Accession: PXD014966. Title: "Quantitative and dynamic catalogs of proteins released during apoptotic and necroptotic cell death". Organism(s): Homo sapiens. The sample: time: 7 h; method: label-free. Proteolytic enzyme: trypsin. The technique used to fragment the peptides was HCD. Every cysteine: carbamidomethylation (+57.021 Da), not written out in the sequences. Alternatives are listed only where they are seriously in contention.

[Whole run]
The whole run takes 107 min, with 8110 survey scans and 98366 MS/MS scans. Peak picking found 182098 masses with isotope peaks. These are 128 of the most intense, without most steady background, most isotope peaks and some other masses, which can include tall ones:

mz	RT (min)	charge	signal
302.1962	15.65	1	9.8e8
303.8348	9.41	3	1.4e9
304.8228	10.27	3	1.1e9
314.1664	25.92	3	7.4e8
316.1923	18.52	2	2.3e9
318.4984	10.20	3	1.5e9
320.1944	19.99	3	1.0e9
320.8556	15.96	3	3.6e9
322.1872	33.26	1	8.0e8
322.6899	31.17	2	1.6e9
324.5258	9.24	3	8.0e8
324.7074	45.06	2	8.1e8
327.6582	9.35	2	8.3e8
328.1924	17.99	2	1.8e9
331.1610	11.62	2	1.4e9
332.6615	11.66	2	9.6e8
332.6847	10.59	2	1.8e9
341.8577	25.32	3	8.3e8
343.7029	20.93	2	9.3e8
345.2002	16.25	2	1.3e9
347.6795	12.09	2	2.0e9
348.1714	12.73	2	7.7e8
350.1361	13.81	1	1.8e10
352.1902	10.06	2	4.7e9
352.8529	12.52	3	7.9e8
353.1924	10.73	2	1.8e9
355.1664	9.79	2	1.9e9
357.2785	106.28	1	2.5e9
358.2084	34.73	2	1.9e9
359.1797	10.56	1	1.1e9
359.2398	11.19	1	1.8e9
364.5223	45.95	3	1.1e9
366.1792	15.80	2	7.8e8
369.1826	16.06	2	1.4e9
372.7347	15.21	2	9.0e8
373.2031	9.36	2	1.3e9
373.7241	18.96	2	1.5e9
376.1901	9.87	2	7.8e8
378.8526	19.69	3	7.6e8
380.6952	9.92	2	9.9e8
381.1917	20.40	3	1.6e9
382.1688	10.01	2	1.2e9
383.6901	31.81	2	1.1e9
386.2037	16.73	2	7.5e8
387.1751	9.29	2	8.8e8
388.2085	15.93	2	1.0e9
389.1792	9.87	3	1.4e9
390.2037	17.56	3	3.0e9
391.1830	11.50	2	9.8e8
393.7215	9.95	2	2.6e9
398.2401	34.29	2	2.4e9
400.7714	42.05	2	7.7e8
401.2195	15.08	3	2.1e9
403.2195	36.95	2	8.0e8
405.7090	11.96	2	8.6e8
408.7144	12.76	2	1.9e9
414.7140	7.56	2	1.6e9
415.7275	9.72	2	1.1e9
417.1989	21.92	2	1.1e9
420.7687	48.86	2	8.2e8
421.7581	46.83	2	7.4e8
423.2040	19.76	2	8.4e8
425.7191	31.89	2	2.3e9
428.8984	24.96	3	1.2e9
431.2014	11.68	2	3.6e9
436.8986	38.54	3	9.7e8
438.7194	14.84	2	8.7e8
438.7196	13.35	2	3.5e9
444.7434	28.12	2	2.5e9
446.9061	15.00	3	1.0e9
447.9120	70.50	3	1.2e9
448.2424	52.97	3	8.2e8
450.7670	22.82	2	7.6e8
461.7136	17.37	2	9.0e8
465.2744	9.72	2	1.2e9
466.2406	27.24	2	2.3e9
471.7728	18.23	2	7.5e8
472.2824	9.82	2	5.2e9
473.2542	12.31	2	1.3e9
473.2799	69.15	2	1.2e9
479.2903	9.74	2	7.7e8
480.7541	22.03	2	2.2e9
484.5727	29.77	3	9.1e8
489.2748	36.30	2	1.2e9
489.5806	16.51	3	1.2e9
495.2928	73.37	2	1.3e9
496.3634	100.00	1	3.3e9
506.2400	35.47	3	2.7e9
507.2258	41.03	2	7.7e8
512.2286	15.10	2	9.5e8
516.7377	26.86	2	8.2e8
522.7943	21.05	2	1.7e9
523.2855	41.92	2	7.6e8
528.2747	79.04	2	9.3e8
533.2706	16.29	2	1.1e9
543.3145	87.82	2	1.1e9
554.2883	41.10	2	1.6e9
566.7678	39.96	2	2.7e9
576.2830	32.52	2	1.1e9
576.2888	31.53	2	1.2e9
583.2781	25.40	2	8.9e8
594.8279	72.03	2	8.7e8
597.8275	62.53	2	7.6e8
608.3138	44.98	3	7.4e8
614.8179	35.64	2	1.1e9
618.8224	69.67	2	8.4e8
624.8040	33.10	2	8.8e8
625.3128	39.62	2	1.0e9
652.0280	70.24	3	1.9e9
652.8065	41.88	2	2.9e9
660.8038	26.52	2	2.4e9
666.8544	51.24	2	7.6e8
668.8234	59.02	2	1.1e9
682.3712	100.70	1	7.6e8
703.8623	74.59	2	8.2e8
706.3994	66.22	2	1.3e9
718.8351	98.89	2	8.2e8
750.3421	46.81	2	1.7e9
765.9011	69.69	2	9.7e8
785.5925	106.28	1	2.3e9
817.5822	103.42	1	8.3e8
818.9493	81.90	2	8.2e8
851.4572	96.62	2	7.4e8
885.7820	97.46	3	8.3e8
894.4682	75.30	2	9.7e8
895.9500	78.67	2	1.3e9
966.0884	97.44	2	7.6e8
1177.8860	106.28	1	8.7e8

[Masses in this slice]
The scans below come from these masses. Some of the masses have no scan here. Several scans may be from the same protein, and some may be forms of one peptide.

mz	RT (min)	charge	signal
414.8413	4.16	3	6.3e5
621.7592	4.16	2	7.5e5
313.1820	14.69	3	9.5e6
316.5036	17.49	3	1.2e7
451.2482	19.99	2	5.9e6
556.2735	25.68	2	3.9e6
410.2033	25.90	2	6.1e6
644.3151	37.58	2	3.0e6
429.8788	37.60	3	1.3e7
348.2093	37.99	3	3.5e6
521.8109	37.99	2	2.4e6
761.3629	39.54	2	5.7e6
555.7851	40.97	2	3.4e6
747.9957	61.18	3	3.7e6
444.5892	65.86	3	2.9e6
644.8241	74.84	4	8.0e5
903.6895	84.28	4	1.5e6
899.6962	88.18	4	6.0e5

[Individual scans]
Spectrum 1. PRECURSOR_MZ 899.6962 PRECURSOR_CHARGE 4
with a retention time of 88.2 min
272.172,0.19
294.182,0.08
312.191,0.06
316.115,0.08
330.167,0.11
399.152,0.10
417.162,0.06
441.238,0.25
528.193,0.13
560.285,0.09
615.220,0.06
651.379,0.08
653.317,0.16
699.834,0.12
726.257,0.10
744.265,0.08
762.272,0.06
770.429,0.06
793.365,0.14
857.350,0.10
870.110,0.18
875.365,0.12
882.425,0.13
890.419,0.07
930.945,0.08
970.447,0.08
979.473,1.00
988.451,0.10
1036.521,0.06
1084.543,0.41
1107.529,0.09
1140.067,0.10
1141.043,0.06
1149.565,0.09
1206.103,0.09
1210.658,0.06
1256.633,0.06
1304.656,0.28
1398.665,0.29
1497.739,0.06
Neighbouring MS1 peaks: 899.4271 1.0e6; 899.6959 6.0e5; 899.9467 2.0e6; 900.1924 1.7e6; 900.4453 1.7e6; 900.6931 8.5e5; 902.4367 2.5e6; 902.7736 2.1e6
Call: ETGEESEIIPTLEPLPPHEVPGHQSVFMNEPR
Estimated probability: 0.90
Ion assignments: 979.473 is y(8); 1084.543 is y(19)(2+); 1398.665 is y(12); 1304.656 is y(23)(2+); 441.238 is internal PTLE; 272.172 is y(2); 870.110 is y(23)(3+); 653.317 is y(17)(3+); 793.365 is y(6); 882.425 is y(15)(2+); 528.193 is b(5)-H2O; 699.834 is y(12)(2+); 875.365 is b(8); 330.167 is internal SEI; 857.350 is b(8)-H2O; 1140.067 is y(20)-H2O(2+); 399.152 is b(4)-H2O; 988.451 is b(9); 1107.529 is y(9); 560.285 is internal PPHEV; 930.945 is y(16)(2+); 316.115 is internal GEE; 744.265 is b(7)-H2O; 294.182 is internal IPT-H2O; 970.447 is b(9)-H2O; 615.220 is b(6)-H2O; 312.191 is internal IPT; 762.272 is b(7); 417.162 is b(4); 1497.739 is y(13)

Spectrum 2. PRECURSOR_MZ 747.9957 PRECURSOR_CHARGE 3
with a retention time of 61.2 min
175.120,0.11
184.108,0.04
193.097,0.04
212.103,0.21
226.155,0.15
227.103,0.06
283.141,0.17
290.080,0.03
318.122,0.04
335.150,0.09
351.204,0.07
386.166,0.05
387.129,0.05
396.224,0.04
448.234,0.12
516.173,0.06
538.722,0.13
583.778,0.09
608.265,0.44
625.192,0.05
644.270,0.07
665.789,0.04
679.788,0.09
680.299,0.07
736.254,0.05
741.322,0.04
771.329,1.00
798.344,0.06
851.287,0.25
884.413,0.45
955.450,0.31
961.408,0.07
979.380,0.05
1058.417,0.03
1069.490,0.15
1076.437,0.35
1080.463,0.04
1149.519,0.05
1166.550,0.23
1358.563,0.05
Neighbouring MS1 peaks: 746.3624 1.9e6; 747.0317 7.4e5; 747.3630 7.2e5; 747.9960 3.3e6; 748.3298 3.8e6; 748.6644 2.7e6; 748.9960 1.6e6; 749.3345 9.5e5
Call: PKPECEGYDPNALYCICR
Estimated probability: 0.99
Ion assignments: 771.329 is y(5); 884.413 is y(6); 608.265 is y(4); 1076.437 is b(9); 955.450 is y(7); 1166.550 is y(9); 212.103 is internal PN; 283.141 is internal PNA; 226.155 is b(2); 1069.490 is y(8); 538.722 is b(9)(2+); 448.234 is y(3); 175.120 is y(1); 583.778 is y(9)(2+); 335.150 is y(2); 679.788 is b(12)(2+); 644.270 is b(11)(2+); 961.408 is b(8); 516.173 is internal PECE; 227.103 is internal PE; 798.344 is b(7); 1358.563 is b(12); 1149.519 is y(9)-NH3; 386.166 is y(5)(2+); 741.322 is b(6); 396.224 is internal PNAL; 184.108 is internal PN-CO; 318.122 is y(2)-NH3; 290.080 is internal EC; 1058.417 is b(9)-H2O

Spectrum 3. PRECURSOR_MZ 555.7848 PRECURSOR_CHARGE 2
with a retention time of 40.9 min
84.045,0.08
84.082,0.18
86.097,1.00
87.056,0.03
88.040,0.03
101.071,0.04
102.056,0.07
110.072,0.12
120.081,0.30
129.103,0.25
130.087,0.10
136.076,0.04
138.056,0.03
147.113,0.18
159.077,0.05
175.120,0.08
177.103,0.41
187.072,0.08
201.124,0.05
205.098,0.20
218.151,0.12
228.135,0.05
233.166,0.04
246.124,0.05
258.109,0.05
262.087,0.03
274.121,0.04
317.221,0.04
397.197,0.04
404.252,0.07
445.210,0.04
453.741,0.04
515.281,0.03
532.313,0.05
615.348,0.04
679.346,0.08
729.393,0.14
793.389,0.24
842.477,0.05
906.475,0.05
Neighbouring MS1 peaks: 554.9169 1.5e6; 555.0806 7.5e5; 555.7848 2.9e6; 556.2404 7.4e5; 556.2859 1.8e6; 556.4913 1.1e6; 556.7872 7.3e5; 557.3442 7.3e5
Call: GFINM(+15.99)QSVAK
Estimated probability: 0.99
Ion assignments: 86.097 is immonium L/I; 177.103 is a(2); 120.081 is immonium F; 129.103 is y(1)-H2O; 793.389 is y(7); 205.098 is b(2); 84.082 is immonium K-NH3; 147.113 is y(1); 729.393 is y(7)-CH4SO; 218.151 is y(2); 130.087 is y(1)-NH3; 679.346 is y(6); 84.045 is immonium Q-NH3; 404.252 is y(4); 532.313 is y(5); 842.477 is y(8)-CH4SO; 906.475 is y(8); 228.135 is internal IN; 201.124 is y(2)-NH3; 101.071 is immonium Q; 615.348 is y(6)-CH4SO; 453.741 is y(8)(2+); 397.197 is y(7)(2+); 317.221 is y(3); 87.056 is immonium N; 262.087 is internal NM(+15.99); 515.281 is y(5)-NH3

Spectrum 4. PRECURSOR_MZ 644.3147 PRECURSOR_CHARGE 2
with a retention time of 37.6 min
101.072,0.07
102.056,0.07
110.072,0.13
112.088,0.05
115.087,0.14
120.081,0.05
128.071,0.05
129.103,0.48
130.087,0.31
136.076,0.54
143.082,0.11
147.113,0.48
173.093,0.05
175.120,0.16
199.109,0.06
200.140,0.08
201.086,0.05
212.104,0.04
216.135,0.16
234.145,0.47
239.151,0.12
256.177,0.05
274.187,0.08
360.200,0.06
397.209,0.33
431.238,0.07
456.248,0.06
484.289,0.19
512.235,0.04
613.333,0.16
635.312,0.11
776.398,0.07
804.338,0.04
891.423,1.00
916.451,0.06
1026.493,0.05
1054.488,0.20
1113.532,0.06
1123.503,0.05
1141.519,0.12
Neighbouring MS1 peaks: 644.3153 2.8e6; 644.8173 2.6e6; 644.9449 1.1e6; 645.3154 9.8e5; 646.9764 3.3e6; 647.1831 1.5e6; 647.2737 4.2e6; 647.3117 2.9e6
Call: VRIDEYDYSK
Estimated probability: 0.99
Ion assignments: 891.423 is b(7); 136.076 is immonium Y; 129.103 is y(1)-H2O; 147.113 is y(1); 234.145 is y(2); 397.209 is y(3); 130.087 is y(1)-NH3; 1054.488 is b(8); 484.289 is b(4); 216.135 is y(2)-H2O; 613.333 is b(5); 239.151 is b(2)-NH3; 1141.519 is b(9); 635.312 is precursor-H2O(2+); 102.056 is immonium E; 776.398 is b(6); 1026.493 is a(8); 256.177 is b(2); 1123.503 is b(9)-H2O; 112.088 is immonium R-NH3; 512.235 is y(4); 804.338 is y(6)

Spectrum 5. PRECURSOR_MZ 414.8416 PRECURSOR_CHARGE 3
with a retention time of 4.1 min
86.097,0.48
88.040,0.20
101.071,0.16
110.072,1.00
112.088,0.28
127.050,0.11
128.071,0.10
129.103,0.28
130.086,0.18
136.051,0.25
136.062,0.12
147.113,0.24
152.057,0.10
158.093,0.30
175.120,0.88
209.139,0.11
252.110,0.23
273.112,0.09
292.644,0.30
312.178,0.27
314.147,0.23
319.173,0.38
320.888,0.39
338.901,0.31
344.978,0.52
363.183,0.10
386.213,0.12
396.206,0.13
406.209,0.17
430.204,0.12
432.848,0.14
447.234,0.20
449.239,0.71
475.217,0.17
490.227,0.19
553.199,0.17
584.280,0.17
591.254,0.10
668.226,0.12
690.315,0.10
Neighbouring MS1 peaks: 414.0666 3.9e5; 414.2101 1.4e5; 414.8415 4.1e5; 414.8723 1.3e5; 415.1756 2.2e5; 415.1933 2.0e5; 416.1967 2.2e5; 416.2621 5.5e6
Call: HNEGDDQQGSR
Estimated probability: 0.99
Ion assignments: 110.072 is immonium H; 175.120 is y(1); 319.173 is y(3); 158.093 is y(1)-NH3; 112.088 is immonium R-NH3; 252.110 is b(2); 314.147 is internal QQG; 88.040 is immonium D; 447.234 is y(4); 553.199 is b(5); 101.071 is immonium Q; 668.226 is b(6); 430.204 is y(4)-NH3; 690.315 is y(6)

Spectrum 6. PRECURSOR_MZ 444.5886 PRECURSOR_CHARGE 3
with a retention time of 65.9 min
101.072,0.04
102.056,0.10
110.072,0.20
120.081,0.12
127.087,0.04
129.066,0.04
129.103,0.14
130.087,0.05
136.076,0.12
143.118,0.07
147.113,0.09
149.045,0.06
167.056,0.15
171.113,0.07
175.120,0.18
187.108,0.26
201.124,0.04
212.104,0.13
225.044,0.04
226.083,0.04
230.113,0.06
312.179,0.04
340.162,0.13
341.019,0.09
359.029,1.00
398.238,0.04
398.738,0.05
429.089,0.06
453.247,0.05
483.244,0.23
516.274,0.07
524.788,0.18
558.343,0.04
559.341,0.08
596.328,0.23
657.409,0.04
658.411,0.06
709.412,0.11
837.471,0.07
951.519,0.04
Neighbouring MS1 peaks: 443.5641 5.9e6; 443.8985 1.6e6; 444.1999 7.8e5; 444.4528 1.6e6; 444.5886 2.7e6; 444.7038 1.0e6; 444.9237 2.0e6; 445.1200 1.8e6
Call: LGLPNQLLGNHR
Estimated probability: 0.99
Ion assignments: 596.328 is y(5); 483.244 is y(4); 110.072 is immonium H; 524.788 is y(9)(2+); 175.120 is y(1); 340.162 is internal PNQ; 709.412 is y(6); 171.113 is b(2); 143.118 is a(2); 837.471 is y(7); 516.274 is y(9)-NH3(2+); 453.247 is internal LPNQ; 951.519 is y(8); 101.072 is immonium Q; 398.238 is internal LLGN; 312.179 is y(2)

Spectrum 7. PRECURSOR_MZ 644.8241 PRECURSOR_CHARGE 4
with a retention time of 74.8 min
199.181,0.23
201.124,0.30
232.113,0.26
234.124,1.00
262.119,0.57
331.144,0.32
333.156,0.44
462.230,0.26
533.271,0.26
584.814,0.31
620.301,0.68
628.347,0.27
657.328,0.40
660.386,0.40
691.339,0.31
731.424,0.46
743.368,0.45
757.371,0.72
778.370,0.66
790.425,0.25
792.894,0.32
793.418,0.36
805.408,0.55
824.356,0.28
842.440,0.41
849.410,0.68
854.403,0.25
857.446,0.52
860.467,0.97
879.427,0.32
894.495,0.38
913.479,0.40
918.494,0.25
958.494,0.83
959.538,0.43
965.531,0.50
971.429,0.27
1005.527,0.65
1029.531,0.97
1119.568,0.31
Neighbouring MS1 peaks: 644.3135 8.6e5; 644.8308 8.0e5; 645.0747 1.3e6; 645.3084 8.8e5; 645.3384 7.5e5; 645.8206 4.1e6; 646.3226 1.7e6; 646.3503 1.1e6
Call: IHESSPLDLASEEPERLPCLQR
Estimated probability: 0.60
Competing matches: something unlisted (confidence 0.40)
Ion assignments: 757.371 is y(12)(2+); 792.894 is y(13)(2+); 879.427 is b(8); 584.814 is y(9)(2+)
Looks chimeric with: NFATSLYSM(+15.99)IK, charge 2, m/z 645.82; its peaks: 262.119 is b(2); 333.156 is b(3); 657.328 is y(5); 857.446 is y(7); 958.494 is y(8); 1029.531 is y(9)

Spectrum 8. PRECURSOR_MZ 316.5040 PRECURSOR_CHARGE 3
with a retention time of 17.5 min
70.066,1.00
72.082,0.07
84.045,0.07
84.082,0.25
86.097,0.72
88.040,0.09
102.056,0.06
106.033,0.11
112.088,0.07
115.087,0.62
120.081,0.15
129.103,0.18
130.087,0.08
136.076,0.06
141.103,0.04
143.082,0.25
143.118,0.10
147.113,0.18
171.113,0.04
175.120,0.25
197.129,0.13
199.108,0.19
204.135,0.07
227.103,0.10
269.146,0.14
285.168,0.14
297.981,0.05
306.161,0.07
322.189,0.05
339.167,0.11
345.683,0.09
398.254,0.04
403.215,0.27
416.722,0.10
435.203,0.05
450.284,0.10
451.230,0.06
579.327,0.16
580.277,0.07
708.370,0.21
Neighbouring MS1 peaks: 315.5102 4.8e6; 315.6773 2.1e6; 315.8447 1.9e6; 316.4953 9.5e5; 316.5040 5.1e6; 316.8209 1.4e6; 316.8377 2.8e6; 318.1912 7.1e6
Call: AAPEEFRK
Estimated probability: 0.99
Ion assignments: 70.066 is immonium P; 115.087 is a(2); 403.215 is y(6)(2+); 143.082 is b(2); 84.082 is immonium K-NH3; 708.370 is y(5); 199.108 is internal PE-CO; 147.113 is y(1); 129.103 is y(1)-H2O; 579.327 is y(4); 120.081 is immonium F; 269.146 is y(6)(3+); 227.103 is internal PE; 450.284 is y(3); 345.683 is y(5)-H2O(2+); 130.087 is y(1)-NH3; 84.045 is immonium E-H2O; 112.088 is immonium R-NH3; 102.056 is immonium E

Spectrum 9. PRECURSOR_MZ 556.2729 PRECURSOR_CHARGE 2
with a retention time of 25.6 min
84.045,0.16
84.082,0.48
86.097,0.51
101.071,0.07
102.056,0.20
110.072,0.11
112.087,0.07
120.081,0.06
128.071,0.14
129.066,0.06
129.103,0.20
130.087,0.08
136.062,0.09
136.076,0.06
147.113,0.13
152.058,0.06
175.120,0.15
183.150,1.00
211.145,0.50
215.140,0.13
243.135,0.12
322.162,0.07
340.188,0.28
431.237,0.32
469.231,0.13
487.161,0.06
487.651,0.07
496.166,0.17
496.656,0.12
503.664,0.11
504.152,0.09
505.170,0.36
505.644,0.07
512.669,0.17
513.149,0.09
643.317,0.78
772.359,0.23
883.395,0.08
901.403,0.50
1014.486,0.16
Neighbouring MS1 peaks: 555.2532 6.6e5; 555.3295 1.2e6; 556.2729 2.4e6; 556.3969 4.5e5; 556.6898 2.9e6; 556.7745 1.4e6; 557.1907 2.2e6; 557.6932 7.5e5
Call: PLEEPDAQGR
Estimated probability: 0.99
Ion assignments: 183.150 is a(2); 643.317 is y(6); 86.097 is immonium L/I; 211.145 is b(2); 901.403 is y(8); 431.237 is y(4); 340.188 is b(3); 772.359 is y(7); 102.056 is immonium E; 84.045 is immonium E-H2O; 1014.486 is y(9); 175.120 is y(1); 215.140 is internal LE-CO; 469.231 is b(4); 243.135 is internal LE; 883.395 is y(8)-H2O; 101.071 is immonium Q; 112.087 is immonium R-NH3; 322.162 is y(6)(2+)

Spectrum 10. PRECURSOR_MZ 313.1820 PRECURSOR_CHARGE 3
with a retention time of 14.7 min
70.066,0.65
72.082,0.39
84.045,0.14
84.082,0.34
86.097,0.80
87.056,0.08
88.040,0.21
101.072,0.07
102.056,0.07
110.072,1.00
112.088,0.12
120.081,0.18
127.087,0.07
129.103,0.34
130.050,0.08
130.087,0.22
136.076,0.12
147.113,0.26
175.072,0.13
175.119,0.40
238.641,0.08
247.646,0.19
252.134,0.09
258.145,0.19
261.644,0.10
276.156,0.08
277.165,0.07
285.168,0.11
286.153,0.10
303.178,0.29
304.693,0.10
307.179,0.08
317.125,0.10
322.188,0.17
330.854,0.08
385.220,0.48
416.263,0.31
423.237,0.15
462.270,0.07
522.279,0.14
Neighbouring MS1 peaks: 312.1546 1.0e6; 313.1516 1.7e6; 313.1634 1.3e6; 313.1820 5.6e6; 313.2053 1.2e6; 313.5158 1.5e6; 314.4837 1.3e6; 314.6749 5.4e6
Call: RLDHLQR
Estimated probability: 0.99
Ion assignments: 110.072 is immonium H; 86.097 is immonium L/I; 385.220 is b(3); 175.119 is y(1); 416.263 is y(3); 303.178 is y(2); 88.040 is immonium D; 522.279 is b(4); 84.045 is immonium Q-NH3; 112.088 is immonium R-NH3; 285.168 is y(2)-H2O; 286.153 is y(2)-NH3; 261.644 is b(4)(2+); 307.179 is precursor-H2O(3+); 277.165 is y(4)(2+); 101.072 is immonium Q; 127.087 is b(2)-NH3(2+)

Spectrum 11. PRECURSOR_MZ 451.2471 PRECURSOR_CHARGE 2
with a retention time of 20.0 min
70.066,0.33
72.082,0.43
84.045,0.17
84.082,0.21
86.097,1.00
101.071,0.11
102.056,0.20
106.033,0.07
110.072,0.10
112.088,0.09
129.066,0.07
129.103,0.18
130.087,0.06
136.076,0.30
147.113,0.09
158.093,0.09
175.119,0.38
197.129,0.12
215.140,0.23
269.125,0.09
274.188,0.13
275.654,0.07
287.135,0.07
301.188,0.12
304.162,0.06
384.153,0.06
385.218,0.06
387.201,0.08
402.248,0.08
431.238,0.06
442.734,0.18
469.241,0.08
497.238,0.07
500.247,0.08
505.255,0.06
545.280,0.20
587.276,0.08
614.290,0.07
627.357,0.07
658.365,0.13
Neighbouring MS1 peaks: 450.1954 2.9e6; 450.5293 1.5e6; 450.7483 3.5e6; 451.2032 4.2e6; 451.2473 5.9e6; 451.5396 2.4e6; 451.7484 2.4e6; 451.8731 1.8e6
Call: RLDDNIR
Estimated probability: 0.98
Ion assignments: 86.097 is immonium L/I; 175.119 is y(1); 442.734 is precursor-NH3(2+); 158.093 is y(1)-NH3; 112.088 is immonium R-NH3; 402.248 is y(3); 500.247 is b(4); 614.290 is b(5); 385.218 is b(3)

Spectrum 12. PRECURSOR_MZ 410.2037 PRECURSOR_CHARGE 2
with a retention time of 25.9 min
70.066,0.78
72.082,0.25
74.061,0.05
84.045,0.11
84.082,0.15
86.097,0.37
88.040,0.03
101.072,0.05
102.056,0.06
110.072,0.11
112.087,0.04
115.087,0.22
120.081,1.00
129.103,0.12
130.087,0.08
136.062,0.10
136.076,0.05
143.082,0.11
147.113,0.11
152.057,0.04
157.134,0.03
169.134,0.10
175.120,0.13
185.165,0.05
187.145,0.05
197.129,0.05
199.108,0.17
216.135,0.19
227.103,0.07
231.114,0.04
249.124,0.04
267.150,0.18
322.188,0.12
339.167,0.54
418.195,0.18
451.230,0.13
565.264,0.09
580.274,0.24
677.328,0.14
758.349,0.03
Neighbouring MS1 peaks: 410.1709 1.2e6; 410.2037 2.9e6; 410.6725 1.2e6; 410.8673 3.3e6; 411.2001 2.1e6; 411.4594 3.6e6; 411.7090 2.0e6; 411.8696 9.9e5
Compared with scan 8, the neutral mass is about 128.10 Da lighter. Recurring here: scan 8's b(2). Shifted by that mass, divided by the ion's charge: scan 8's y(3) to 322.188 (y(2) here), y(4) to 451.230 (y(3) here), y(5) to 580.274 (y(4) here), y(6)(2+) to 339.167 (y(5)(2+) here).
Call: AAPEEFR
Estimated probability: 0.99
Ion assignments: 120.081 is immonium F; 70.066 is immonium P; 339.167 is y(5)(2+); 580.274 is y(4); 115.087 is a(2); 199.108 is internal PE-CO; 677.328 is y(5); 451.230 is y(3); 175.120 is y(1); 322.188 is y(2); 84.045 is immonium E-H2O; 143.082 is b(2); 227.103 is internal PE; 102.056 is immonium E; 112.087 is immonium R-NH3

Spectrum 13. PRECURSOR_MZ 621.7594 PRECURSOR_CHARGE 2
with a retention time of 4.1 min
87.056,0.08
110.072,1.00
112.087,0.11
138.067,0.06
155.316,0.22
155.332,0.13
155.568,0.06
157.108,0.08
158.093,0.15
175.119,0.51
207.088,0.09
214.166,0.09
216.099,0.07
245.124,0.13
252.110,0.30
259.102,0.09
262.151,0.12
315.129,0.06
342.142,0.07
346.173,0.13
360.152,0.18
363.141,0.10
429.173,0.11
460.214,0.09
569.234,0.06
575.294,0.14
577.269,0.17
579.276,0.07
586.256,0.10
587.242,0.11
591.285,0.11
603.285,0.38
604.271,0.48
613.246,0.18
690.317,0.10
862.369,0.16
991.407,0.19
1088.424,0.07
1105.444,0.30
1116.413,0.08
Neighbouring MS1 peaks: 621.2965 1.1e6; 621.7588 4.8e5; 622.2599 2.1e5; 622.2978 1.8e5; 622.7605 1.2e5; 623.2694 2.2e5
The same neutral mass as scan 5, at another charge and at about the same time. The peaks in common include scan 5's b(2), y(1) and y(6).
Call: HNEGDDQQGSR
Estimated probability: 0.99
Ion assignments: 110.072 is immonium H; 175.119 is y(1); 1105.444 is y(10); 252.110 is b(2); 991.407 is y(9); 613.246 is precursor-NH3(2+); 862.369 is y(8); 158.093 is y(1)-NH3; 575.294 is y(5); 245.124 is y(2)-NH3; 262.151 is y(2); 429.173 is internal DQQG; 112.087 is immonium R-NH3; 690.317 is y(6); 363.141 is b(3)-H2O; 87.056 is immonium N; 157.108 is y(1)-H2O; 1088.424 is y(10)-NH3

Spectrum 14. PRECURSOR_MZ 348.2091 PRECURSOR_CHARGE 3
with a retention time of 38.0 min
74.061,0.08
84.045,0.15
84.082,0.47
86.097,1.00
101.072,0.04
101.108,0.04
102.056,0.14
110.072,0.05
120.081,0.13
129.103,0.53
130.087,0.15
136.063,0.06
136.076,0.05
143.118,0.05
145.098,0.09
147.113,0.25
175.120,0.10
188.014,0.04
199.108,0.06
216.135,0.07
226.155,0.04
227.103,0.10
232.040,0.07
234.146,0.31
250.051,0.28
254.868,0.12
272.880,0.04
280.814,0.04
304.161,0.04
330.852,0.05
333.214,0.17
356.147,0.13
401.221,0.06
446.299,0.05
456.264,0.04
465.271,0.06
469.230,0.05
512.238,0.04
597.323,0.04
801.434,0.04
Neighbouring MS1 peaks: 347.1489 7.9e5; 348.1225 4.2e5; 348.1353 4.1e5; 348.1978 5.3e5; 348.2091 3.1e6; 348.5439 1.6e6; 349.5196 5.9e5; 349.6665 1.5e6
Call: LKPEELVSK
Estimated probability: 0.99
Ion assignments: 86.097 is immonium L/I; 129.103 is y(1)-H2O; 84.082 is immonium K-NH3; 234.146 is y(2); 147.113 is y(1); 333.214 is y(3); 130.087 is y(1)-NH3; 84.045 is immonium E-H2O; 102.056 is immonium E; 356.147 is internal PEE; 227.103 is internal PE; 74.061 is y(1)(2+); 216.135 is y(2)-H2O; 199.108 is internal PE-CO; 465.271 is y(8)(2+); 401.221 is y(7)(2+); 446.299 is y(4); 469.230 is internal PEEL; 801.434 is y(7); 226.155 is internal KP; 597.323 is b(5); 456.264 is y(8)-H2O(2+); 101.108 is immonium K

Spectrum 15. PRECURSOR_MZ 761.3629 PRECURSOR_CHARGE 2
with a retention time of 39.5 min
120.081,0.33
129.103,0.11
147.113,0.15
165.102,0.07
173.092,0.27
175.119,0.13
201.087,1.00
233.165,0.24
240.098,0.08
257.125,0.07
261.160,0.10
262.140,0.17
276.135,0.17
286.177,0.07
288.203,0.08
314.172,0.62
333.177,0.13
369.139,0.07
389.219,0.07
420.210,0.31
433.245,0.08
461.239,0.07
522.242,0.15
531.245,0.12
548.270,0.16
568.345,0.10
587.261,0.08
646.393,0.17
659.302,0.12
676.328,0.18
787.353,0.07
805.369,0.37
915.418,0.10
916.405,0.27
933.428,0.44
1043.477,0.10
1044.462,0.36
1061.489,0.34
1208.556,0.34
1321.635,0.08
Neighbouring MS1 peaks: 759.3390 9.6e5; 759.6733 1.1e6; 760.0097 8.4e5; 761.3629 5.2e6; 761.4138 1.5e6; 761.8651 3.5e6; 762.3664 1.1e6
Call: AELFQQEQQSADK
Estimated probability: 0.99
Ion assignments: 201.087 is b(2); 314.172 is b(3); 933.428 is y(8); 805.369 is y(7); 1044.462 is y(9)-NH3; 1208.556 is y(10); 1061.489 is y(9); 120.081 is immonium F; 420.210 is y(4); 916.405 is y(8)-NH3; 173.092 is a(2); 233.165 is internal LF-CO; 676.328 is y(6); 262.140 is y(2); 276.135 is internal FQ; 548.270 is y(5); 147.113 is y(1); 522.242 is y(9)-H2O(2+); 333.177 is y(3); 531.245 is y(9)(2+); 659.302 is y(6)-NH3; 129.103 is y(1)-H2O; 1043.477 is y(9)-H2O; 261.160 is internal LF; 915.418 is y(8)-H2O; 433.245 is a(4); 1321.635 is y(11); 389.219 is internal LFQ; 787.353 is y(7)-H2O; 257.125 is internal QQ; 286.177 is a(3); 461.239 is b(4)

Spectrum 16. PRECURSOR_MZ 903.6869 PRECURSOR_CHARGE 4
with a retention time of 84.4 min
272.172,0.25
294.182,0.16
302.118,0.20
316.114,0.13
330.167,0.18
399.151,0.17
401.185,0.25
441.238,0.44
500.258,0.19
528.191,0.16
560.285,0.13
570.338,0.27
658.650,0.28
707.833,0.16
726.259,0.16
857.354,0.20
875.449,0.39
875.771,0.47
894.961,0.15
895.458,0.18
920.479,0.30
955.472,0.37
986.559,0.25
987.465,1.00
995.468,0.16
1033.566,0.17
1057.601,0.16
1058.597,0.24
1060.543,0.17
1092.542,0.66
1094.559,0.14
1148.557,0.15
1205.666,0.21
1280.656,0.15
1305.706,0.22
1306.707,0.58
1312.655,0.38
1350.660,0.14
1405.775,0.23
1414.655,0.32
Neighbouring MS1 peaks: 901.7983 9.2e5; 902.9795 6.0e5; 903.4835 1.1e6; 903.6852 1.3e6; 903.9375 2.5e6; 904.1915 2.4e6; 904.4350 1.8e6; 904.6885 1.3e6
Relative to scan 1, this peptide measures about 15.96 Da heavier. The peaks in common include scan 1's y(2). Shifted by that mass, divided by the ion's charge: that scan's y(12) to 1414.655, y(12)(2+) to 707.833, y(17)(3+) to 658.650, y(19)(2+) to 1092.542, y(23)(2+) to 1312.655.
Call: ETGEESEIIPTLEPLPPHEVPGHQSVFM(+15.99)NEPR
Estimated probability: 0.60
Competing matches: something unlisted (confidence 0.40)
Ion assignments: 987.465 is y(17)(2+); 1092.542 is y(19)(2+); 441.238 is internal PTLE; 875.449 is y(23)(3+); 1312.655 is y(23)(2+); 955.472 is y(17)-CH4SO(2+); 1414.655 is y(12); 658.650 is y(17)(3+); 272.172 is y(2); 857.354 is b(8)-H2O; 330.167 is internal SEI; 399.151 is b(4)-H2O; 1060.543 is y(19)-CH4SO(2+); 528.191 is b(5)-H2O; 707.833 is y(12)(2+); 995.468 is y(8); 1148.557 is y(20)-NH3(2+); 1280.656 is y(23)-CH4SO(2+); 1350.660 is y(12)-CH4SO; 316.114 is internal GEE; 560.285 is internal PPHEV

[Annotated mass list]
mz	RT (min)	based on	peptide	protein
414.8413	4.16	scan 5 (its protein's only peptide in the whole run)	HNEGDDQQGSR	FBXO4 (rests on one peptide)
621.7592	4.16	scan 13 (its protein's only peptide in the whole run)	HNEGDDQQGSR	FBXO4 (rests on one peptide)
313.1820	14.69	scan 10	RLDHLQR	IGBP1
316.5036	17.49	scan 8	AAPEEFRK	IGBP1
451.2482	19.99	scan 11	RLDDNIR	VPS53
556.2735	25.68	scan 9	PLEEPDAQGR	DIDO1
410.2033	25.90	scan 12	AAPEEFR	IGBP1
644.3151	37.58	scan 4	VRIDEYDYSK	SDHA
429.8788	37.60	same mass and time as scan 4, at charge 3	VRIDEYDYSK	SDHA
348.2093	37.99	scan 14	LKPEELVSK	DIDO1
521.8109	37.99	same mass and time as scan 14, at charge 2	LKPEELVSK	DIDO1
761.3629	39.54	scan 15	AELFQQEQQSADK	DIDO1
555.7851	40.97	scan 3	GFINM(+15.99)QSVAK	DIDO1
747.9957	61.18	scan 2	PKPECEGYDPNALYCICR	DIDO1
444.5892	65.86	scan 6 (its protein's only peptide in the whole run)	LGLPNQLLGNHR	RPGR (rests on one peptide)
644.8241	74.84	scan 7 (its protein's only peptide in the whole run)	IHESSPLDLASEEPERLPCLQR (uncertain)	ASB6, if the peptide is right (rests on one peptide)
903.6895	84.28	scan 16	ETGEESEIIPTLEPLPPHEVPGHQSVFM(+15.99)NEPR (uncertain)	CPSF2, if the peptide is right
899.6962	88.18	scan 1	ETGEESEIIPTLEPLPPHEVPGHQSVFMNEPR	CPSF2

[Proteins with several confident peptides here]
- Scans 2, 3, 9, 14 and 15: 5 peptides of Death-inducer obliterator 1 (DIDO1, Q9BTC0). These scans cover residues 257-274, 757-765, 1059-1068, 1532-1544 and 2099-2108 of its 2240 residues.
- Scans 8, 10 and 12: 3 peptides of Immunoglobulin-binding protein 1 (IGBP1, P78318). These scans cover residues 98-104 and 288-295 of its 339 residues.